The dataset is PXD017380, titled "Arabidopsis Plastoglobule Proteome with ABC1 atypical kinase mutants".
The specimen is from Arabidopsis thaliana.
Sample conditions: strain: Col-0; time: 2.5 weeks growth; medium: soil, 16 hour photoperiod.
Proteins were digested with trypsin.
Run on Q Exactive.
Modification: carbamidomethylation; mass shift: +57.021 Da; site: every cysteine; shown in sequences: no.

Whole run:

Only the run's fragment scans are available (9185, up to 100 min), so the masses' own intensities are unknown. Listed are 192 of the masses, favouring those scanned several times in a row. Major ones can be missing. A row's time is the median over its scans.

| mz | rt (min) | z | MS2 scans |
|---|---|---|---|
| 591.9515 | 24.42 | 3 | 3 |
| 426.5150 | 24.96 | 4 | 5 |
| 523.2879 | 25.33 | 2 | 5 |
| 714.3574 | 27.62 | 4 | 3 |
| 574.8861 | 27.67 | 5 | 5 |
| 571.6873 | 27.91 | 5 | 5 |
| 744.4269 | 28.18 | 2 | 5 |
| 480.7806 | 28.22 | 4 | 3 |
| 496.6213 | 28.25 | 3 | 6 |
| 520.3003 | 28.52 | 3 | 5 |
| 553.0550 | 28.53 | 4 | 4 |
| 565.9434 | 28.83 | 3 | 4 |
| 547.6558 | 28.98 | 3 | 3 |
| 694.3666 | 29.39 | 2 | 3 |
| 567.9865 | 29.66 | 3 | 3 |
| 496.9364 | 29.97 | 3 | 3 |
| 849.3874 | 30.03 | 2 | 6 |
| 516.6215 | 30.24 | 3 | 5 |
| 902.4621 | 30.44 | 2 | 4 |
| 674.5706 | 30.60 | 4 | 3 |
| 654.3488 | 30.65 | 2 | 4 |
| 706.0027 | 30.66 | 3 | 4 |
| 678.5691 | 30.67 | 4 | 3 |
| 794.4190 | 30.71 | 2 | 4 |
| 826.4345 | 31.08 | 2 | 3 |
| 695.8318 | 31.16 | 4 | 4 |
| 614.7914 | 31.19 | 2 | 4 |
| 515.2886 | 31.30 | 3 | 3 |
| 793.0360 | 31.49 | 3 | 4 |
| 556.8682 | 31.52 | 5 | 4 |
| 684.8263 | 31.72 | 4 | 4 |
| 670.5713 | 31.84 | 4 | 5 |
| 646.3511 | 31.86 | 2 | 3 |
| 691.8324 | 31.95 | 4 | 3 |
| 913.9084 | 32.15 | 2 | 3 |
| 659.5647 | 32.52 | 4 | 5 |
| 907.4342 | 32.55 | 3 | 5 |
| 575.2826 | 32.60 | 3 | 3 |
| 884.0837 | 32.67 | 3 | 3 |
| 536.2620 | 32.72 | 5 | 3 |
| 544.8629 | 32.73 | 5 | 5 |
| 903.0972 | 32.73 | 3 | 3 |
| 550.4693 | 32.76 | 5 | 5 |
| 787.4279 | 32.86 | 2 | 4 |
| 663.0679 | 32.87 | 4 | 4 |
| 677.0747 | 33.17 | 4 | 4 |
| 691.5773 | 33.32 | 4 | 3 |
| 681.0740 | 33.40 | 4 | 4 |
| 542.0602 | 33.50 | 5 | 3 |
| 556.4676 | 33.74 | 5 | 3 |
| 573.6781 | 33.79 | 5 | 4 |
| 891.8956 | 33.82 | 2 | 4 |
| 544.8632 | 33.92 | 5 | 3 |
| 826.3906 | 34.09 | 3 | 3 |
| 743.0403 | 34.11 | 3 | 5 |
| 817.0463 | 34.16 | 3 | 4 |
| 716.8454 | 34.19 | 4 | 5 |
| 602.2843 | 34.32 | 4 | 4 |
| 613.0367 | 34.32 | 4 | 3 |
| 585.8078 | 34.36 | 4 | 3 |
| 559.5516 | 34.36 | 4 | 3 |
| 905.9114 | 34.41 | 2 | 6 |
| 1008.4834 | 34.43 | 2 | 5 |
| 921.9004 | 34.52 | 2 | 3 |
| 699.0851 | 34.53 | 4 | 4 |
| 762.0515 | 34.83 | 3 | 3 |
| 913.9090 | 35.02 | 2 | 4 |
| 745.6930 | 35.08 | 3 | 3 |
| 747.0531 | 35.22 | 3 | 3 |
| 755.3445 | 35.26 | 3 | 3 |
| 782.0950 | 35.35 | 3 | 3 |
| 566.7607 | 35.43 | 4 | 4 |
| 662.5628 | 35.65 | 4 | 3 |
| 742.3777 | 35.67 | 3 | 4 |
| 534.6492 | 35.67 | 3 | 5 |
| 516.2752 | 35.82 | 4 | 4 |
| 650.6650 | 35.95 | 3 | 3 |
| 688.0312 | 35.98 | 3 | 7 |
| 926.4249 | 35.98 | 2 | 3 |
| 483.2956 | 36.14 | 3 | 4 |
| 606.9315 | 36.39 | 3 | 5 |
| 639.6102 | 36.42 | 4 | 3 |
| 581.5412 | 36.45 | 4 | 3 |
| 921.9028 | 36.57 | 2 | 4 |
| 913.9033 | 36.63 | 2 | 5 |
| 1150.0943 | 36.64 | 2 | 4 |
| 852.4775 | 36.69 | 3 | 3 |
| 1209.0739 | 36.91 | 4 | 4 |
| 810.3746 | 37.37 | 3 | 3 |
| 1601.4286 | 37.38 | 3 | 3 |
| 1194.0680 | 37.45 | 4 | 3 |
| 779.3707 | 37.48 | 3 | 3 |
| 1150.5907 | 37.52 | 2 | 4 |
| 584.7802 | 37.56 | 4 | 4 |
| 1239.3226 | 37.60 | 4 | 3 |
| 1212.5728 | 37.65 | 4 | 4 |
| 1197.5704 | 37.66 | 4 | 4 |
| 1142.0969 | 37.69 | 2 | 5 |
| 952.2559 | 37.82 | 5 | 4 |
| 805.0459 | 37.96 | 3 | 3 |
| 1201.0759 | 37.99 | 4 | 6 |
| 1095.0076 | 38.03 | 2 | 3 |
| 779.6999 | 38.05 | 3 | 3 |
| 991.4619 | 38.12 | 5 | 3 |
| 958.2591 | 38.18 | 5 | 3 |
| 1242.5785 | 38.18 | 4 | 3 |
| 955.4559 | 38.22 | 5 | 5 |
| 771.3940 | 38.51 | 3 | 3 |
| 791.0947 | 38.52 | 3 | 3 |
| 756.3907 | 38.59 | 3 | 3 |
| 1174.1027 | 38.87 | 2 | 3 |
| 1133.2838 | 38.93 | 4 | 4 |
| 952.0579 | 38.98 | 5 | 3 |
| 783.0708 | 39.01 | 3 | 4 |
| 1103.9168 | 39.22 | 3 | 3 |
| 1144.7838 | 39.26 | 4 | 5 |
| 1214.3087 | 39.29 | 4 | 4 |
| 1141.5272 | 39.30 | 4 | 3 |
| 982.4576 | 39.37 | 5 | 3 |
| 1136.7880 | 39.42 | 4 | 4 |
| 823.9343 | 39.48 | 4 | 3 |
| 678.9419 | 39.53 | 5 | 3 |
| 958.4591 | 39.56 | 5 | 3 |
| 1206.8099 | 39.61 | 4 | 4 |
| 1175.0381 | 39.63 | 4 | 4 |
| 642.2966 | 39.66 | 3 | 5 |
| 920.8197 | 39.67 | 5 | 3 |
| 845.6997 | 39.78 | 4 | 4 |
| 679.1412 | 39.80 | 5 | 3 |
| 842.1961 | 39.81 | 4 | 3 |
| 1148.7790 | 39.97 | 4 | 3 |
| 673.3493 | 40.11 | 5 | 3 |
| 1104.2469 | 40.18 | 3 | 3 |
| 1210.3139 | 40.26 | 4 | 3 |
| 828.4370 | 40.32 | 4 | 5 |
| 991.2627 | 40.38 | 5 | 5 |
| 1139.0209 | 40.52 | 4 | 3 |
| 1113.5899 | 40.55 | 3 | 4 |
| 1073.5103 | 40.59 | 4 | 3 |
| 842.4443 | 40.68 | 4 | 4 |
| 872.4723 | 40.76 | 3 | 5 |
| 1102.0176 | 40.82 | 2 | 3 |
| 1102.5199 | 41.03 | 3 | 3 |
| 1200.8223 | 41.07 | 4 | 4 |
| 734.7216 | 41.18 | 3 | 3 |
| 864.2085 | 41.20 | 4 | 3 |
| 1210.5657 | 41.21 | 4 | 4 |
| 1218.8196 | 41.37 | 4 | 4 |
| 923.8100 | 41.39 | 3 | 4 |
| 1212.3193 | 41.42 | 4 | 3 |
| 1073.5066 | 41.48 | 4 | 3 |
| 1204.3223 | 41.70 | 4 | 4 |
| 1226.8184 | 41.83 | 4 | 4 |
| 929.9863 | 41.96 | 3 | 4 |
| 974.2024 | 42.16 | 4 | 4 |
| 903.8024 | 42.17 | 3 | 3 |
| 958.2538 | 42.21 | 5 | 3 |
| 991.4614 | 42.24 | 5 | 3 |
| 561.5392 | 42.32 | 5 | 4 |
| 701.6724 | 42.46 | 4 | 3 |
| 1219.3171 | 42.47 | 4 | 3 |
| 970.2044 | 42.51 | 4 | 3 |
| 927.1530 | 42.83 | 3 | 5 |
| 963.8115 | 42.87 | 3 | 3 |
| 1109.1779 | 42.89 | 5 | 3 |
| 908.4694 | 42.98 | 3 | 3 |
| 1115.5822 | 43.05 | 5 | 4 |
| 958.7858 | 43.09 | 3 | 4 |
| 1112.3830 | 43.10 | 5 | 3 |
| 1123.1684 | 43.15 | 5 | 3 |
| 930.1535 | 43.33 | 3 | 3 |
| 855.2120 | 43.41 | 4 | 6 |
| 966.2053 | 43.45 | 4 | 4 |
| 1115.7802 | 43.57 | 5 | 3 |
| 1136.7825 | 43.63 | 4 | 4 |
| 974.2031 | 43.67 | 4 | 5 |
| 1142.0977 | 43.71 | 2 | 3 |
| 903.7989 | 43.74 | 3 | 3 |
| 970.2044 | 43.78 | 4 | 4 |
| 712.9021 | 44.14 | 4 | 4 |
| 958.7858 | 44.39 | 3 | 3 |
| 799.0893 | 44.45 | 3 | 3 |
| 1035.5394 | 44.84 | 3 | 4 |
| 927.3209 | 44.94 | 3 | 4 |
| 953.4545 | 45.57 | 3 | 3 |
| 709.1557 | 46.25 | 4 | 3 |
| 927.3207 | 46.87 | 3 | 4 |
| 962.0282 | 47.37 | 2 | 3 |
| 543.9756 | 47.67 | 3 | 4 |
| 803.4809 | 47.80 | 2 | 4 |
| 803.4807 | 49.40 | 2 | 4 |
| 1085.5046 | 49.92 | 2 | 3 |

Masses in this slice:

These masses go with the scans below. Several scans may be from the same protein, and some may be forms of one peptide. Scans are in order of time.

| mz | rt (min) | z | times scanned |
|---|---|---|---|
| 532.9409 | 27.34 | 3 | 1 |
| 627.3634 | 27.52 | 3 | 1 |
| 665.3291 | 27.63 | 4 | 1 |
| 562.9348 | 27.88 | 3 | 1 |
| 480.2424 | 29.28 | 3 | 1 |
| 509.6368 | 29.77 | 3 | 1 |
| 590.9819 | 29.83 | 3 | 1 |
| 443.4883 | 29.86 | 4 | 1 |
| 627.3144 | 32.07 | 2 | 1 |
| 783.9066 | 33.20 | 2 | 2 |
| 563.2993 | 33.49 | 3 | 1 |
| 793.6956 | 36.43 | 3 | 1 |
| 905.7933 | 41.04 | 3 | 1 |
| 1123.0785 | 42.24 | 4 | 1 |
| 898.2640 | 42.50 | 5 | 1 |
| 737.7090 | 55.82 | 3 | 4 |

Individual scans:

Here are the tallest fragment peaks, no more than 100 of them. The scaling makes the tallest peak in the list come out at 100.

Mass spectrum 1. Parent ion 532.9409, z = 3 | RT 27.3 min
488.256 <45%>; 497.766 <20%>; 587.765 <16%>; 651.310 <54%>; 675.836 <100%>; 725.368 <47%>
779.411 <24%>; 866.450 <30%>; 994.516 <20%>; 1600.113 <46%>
Assignment: FVLNEQSKYPESR 0.99
Assignments:
| m/z | ion |
|---|---|
| 488.256 | y4 |
| 651.310 | y5 |
| 779.411 | y6 |
| 866.450 | y7 |
| 675.836 | y11²⁺ |
| 725.368 | y12²⁺ |

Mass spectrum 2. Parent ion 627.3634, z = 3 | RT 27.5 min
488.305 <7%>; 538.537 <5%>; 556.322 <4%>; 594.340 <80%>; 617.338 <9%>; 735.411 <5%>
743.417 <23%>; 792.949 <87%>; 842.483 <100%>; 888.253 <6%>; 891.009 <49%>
Assignment: VPVVVRLEGTNVEQGKR 0.90
Assignments:
| m/z | ion |
|---|---|
| 617.338 | y5 |
| 743.417 | y13²⁺ |
| 792.949 | y14²⁺ |
| 842.483 | y15²⁺ |
| 891.009 | y16²⁺ |
| 594.340 | y16³⁺ |

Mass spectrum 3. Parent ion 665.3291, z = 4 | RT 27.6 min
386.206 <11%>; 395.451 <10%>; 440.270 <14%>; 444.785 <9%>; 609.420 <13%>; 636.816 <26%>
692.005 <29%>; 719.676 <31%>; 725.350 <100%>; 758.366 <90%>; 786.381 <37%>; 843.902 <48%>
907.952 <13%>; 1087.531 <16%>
Assignment: TGNLVTSGNKDNNASSFTRPTSSFR 0.90
Assignments:
| m/z | ion |
|---|---|
| 636.816 | y11²⁺ |
| 786.381 | y14²⁺ |
| 843.902 | y15²⁺ |
| 907.952 | y16²⁺ |
| 725.350 | y20³⁺ |
| 758.366 | y21³⁺ |
| 386.206 | b4 |
| 1087.531 | b11 |

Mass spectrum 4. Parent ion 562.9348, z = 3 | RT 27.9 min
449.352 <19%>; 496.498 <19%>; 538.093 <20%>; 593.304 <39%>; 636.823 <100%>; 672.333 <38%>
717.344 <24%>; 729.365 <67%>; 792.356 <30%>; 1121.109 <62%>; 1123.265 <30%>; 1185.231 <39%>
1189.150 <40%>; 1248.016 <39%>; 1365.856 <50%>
Assignment: DNNASSFTRPTSSFR 0.90
Assignments:
| m/z | ion |
|---|---|
| 593.304 | y10²⁺ |
| 636.823 | y11²⁺ |
| 672.333 | y12²⁺ |
| 729.365 | y13²⁺ |

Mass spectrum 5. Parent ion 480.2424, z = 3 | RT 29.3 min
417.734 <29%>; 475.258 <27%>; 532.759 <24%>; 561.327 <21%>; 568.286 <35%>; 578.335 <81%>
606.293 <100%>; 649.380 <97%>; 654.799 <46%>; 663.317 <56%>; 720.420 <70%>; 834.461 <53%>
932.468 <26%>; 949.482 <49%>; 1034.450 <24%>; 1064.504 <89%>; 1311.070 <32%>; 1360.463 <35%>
Assignment: LNFDDNAAFRQK 0.99
Assignments:
| m/z | ion |
|---|---|
| 578.335 | y4 |
| 649.380 | y5 |
| 720.420 | y6 |
| 834.461 | y7 |
| 417.734 | y7²⁺ |
| 949.482 | y8 |
| 1064.504 | y9 |
| 532.759 | y9²⁺ |
| 606.293 | y10²⁺ |
| 663.317 | y11²⁺ |
| 932.468 | y8-NH3 |
| 654.799 | y11-NH3²⁺ |

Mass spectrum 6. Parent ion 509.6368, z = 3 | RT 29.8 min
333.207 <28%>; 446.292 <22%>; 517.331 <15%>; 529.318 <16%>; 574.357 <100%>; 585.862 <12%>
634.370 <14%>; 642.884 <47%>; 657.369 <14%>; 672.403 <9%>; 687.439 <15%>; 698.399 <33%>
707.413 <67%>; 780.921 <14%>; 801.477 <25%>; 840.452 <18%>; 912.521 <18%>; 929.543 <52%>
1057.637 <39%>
Assignment: IENLKQNIGALSVK 0.99
Assignments:
| m/z | ion |
|---|---|
| 333.207 | y3 |
| 446.292 | y4 |
| 517.331 | y5 |
| 574.357 | y6 |
| 687.439 | y7 |
| 801.477 | y8 |
| 929.543 | y9 |
| 1057.637 | y10 |
| 529.318 | y10²⁺ |
| 585.862 | y11²⁺ |
| 642.884 | y12²⁺ |
| 707.413 | y13²⁺ |
| 840.452 | b7 |
| 912.521 | y9-NH3 |
| 634.370 | y12-NH3²⁺ |
| 698.399 | y13-H2O²⁺ |

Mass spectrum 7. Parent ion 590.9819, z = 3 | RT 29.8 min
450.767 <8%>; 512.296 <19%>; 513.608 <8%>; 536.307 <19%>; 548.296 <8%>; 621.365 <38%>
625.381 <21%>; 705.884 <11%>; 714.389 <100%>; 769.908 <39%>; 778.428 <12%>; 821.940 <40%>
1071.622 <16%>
Assignment: GASQGEGLGNKFLSHIR 0.99
Assignments:
| m/z | ion |
|---|---|
| 512.296 | y4 |
| 625.381 | y5 |
| 450.767 | y7²⁺ |
| 1071.622 | y9 |
| 536.307 | y9²⁺ |
| 621.365 | y11²⁺ |
| 714.389 | y13²⁺ |
| 778.428 | y14²⁺ |
| 821.940 | y15²⁺ |
| 548.296 | y15³⁺ |
| 705.884 | y13-NH3²⁺ |
| 769.908 | y14-NH3²⁺ |

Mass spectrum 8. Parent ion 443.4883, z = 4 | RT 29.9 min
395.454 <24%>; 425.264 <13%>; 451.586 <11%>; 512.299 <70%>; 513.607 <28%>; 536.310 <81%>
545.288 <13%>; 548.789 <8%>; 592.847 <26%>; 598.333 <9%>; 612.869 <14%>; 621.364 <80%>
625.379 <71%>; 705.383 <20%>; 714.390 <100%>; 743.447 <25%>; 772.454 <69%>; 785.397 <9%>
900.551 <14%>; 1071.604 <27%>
The same neutral mass as scan 7, at another charge and at about the same time. Shared peaks include scan 7's y4, y5, y9, y9²⁺, y11²⁺ and y13²⁺.
Assignment: GASQGEGLGNKFLSHIR 0.99
Assignments:
| m/z | ion |
|---|---|
| 425.264 | y3 |
| 512.299 | y4 |
| 625.379 | y5 |
| 772.454 | y6 |
| 900.551 | y7 |
| 1071.604 | y9 |
| 536.310 | y9²⁺ |
| 592.847 | y10²⁺ |
| 621.364 | y11²⁺ |
| 714.390 | y13²⁺ |
| 705.383 | y13-H2O²⁺ |

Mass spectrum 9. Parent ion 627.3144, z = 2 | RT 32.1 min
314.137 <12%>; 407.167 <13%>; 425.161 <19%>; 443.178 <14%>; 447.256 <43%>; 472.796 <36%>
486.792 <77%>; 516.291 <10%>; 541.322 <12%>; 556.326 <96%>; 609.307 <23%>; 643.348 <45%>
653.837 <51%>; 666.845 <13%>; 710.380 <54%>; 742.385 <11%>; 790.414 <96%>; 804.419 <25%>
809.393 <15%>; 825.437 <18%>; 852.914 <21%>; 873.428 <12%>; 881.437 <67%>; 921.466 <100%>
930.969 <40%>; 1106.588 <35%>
Assignment: unknown

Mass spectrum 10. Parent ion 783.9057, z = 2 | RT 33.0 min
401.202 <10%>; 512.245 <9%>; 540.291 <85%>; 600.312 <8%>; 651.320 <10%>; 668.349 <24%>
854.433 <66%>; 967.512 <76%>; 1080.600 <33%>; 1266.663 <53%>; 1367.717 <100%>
Assignment: AQTGEILWQPGPNR 0.99
Assignments:
| m/z | ion |
|---|---|
| 540.291 | y5 |
| 668.349 | y6 |
| 854.433 | y7 |
| 967.512 | y8 |
| 1080.600 | y9 |
| 1266.663 | y11 |
| 1367.717 | y12 |
| 651.320 | y6-NH3 |
| 401.202 | int TGEI |

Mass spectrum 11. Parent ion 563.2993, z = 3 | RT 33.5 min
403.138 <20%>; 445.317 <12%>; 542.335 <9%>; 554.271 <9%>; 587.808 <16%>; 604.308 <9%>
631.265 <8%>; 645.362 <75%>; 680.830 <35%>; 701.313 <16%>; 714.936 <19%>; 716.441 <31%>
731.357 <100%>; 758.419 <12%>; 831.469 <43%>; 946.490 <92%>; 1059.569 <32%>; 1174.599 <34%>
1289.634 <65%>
Assignment: LITADDLDDAAEKAVK 0.99
Assignments:
| m/z | ion |
|---|---|
| 445.317 | y4 |
| 716.441 | y7 |
| 831.469 | y8 |
| 946.490 | y9 |
| 1059.569 | y10 |
| 1174.599 | y11 |
| 587.808 | y11²⁺ |
| 1289.634 | y12 |
| 680.830 | y13²⁺ |
| 731.357 | y14²⁺ |

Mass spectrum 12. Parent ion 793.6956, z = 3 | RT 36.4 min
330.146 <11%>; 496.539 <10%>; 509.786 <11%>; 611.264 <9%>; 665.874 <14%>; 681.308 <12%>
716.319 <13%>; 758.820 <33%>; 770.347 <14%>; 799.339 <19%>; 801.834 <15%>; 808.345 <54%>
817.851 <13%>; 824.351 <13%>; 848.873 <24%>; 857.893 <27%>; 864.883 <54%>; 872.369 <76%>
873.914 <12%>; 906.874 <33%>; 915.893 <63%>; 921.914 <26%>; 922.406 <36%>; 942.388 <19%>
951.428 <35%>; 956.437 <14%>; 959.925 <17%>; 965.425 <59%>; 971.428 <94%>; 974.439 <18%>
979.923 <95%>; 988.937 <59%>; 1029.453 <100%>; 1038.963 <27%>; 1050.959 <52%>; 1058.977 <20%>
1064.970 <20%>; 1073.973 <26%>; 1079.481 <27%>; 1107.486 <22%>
Assignment: none found

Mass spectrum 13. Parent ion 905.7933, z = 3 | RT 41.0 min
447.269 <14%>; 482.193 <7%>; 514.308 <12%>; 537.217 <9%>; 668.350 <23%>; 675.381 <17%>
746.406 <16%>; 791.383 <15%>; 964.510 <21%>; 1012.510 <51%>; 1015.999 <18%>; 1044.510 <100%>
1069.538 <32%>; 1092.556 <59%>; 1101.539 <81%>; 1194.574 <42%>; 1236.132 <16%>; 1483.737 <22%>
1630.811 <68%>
Assignment: TIIWNGPM[Oxidation]GVFEFDKFAAGTEAVAK 0.90
Assignments:
| m/z | ion |
|---|---|
| 746.406 | y8 |
| 964.510 | y10 |
| 1483.737 | y14 |
| 1630.811 | y15 |
| 1015.999 | y19²⁺ |
| 1044.510 | y20²⁺ |
| 1101.539 | y21²⁺ |
| 1194.574 | y22²⁺ |
| 514.308 | b4 |
| 1012.510 | y20-CH4SO²⁺ |
| 1069.538 | y21-CH4SO²⁺ |

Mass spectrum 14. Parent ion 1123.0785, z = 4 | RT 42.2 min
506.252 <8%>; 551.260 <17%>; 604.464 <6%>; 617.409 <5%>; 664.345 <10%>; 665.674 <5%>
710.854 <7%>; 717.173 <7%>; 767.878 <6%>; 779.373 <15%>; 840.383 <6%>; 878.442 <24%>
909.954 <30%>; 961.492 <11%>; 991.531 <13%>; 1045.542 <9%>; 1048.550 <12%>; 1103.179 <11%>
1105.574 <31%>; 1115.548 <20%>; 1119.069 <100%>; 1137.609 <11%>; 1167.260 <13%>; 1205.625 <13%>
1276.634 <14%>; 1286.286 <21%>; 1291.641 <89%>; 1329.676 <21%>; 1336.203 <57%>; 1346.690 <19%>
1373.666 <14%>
Assignment: LGEHNIDVLEGNEQFINAAK[Methyl]IITHPNFNGNTLDNDIMLIK 0.20 / LGEHNIDVLEGNE[Methyl]QFINAAKIITHPNFNGNTLDNDIMLIK 0.10 / LGEHNIDVLE[Methyl]GNEQFINAAKIITHPNFNGNTLDNDIMLIK 0.05
Assignments, taking the likeliest candidate:
| m/z | ion |
|---|---|
| 617.409 | y5 |
| 961.492 | y8 |
| 1346.690 | y12 |
| 909.954 | y16²⁺ |
| 551.260 | b5 |
| 664.345 | b6 |
| 779.373 | b7 |
| 878.442 | b8 |
| 991.531 | b9 |
| 1291.641 | b12 |
| 710.854 | b13²⁺ |
| 1336.203 | b24²⁺ |
| 1048.550 | b28³⁺ |
| 1105.574 | b30³⁺ |
| 1329.676 | y12-NH3 |

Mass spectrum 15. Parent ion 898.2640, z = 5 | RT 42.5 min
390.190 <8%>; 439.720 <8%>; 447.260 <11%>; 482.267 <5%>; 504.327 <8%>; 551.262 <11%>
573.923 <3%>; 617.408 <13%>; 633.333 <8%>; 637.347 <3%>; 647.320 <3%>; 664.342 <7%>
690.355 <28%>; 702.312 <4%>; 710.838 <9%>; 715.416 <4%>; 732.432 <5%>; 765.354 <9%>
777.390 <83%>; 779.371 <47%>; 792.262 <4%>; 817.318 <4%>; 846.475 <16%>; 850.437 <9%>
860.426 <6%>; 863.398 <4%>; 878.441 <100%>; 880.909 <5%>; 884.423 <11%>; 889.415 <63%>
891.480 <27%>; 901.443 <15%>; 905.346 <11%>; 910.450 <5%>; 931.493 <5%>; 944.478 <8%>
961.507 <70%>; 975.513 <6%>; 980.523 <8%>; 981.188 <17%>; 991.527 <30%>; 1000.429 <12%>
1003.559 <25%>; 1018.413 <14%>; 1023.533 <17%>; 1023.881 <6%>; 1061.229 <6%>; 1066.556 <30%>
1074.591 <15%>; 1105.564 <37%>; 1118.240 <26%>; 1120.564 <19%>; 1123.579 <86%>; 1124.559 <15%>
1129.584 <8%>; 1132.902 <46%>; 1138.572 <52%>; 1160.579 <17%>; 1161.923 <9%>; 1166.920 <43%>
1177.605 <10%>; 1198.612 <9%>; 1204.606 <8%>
Assignment: LGEHNIDVLEGNEQFINAAK[Label:13C(6)]IITHPNFNGNTLDNDIMLIK[Label:13C(6)] 0.90
Assignments:
| m/z | ion |
|---|---|
| 931.493 | y25³⁺ |
| 980.523 | y26³⁺ |
| 551.262 | b5 |
| 664.342 | b6 |
| 779.371 | b7 |
| 390.190 | b7²⁺ |
| 878.441 | b8 |
| 439.720 | b8²⁺ |
| 991.527 | b9 |
| 1120.564 | b10 |
| 1177.605 | b11 |
| 710.838 | b13²⁺ |
| 647.320 | b6-NH3 |
| 860.426 | b8-H2O |
| 1160.579 | b11-NH3 |
| 702.312 | b13-NH3²⁺ |

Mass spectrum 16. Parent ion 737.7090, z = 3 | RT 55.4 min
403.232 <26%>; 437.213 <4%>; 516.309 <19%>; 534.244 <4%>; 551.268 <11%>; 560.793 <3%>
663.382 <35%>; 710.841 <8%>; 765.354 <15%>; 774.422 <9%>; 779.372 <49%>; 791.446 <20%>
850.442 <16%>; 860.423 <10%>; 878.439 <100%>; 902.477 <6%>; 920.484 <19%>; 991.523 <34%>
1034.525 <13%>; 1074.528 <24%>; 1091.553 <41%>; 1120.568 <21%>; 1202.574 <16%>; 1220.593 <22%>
Relative to scan 15, the neutral mass is about 2276.18 Da lighter. Shared peaks include that scan's b5, b7, b8, b9, b10 and b13²⁺.
Assignment: LGEHNIDVLEGNEQFINAAK 0.99
Assignments:
| m/z | ion |
|---|---|
| 403.232 | y4 |
| 516.309 | y5 |
| 663.382 | y6 |
| 791.446 | y7 |
| 920.484 | y8 |
| 1034.525 | y9 |
| 1091.553 | y10 |
| 1220.593 | y11 |
| 437.213 | b4 |
| 551.268 | b5 |
| 779.372 | b7 |
| 878.439 | b8 |
| 991.523 | b9 |
| 1120.568 | b10 |
| 560.793 | b10²⁺ |
| 710.841 | b13²⁺ |
| 774.422 | y7-NH3 |
| 902.477 | y8-H2O |
| 1074.528 | y10-NH3 |
| 1202.574 | y11-H2O |
| 860.423 | b8-H2O |
| 850.442 | a8 |

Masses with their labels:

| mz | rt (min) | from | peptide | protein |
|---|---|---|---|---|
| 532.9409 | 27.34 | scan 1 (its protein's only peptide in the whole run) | FVLNEQSKYPESR | CYFBP (rests on one peptide) |
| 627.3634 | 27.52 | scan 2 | VPVVVRLEGTNVEQGKR | At2g20420 |
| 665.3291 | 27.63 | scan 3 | TGNLVTSGNKDNNASSFTRPTSSFR | RHON1 |
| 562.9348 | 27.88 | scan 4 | DNNASSFTRPTSSFR | RHON1 |
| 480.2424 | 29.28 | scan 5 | LNFDDNAAFRQK | At2g20420 |
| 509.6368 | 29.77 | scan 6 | IENLKQNIGALSVK | At1g60710 |
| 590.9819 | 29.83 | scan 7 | GASQGEGLGNKFLSHIR | ENGD-2 |
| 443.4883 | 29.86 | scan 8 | GASQGEGLGNKFLSHIR | ENGD-2 |
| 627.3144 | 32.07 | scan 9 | unlabelled | - |
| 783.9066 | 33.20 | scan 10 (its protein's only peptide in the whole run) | AQTGEILWQPGPNR | Carbohydrate-binding-like fold (Q9LFB0) (rests on one peptide) |
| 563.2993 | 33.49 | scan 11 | LITADDLDDAAEKAVK | At2g20420 |
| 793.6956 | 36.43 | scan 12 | unlabelled | - |
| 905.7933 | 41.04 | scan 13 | TIIWNGPM[Oxidation]GVFEFDKFAAGTEAVAK | PGK3 |
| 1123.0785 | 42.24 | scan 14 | LGEHNIDVLEGNEQFINAAK[Methyl]IITHPNFNGNTLDNDIMLIK (only a guess) | Trypsin (P00761) of Sus scrofa, a contaminant, if the peptide is right |
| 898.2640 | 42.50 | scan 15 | LGEHNIDVLEGNEQFINAAK[Label:13C(6)]IITHPNFNGNTLDNDIMLIK[Label:13C(6)] | Trypsin (P00761) of Sus scrofa, a contaminant |
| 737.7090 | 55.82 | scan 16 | LGEHNIDVLEGNEQFINAAK | Trypsin (P00761) of Sus scrofa, a contaminant |

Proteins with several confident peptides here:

- Scans 2, 5 and 11: 3 peptides of Succinate--CoA ligase [ADP-forming] subunit beta, mitochondrial (At2g20420, O82662). These scans cover residues 250-261, 377-393 and 402-417 of its 421 residues.
- Scans 3 and 4: 2 peptides of Rho-N domain-containing protein 1, chloroplastic (RHON1, Q94K75). These scans cover residues 210-234 of its 401 residues.
- Scans 15 and 16: 2 peptides of Trypsin (P00761, Sus scrofa), a common contaminant. These scans cover residues 58-97 of its 231 residues. Scan 14 may belong here too.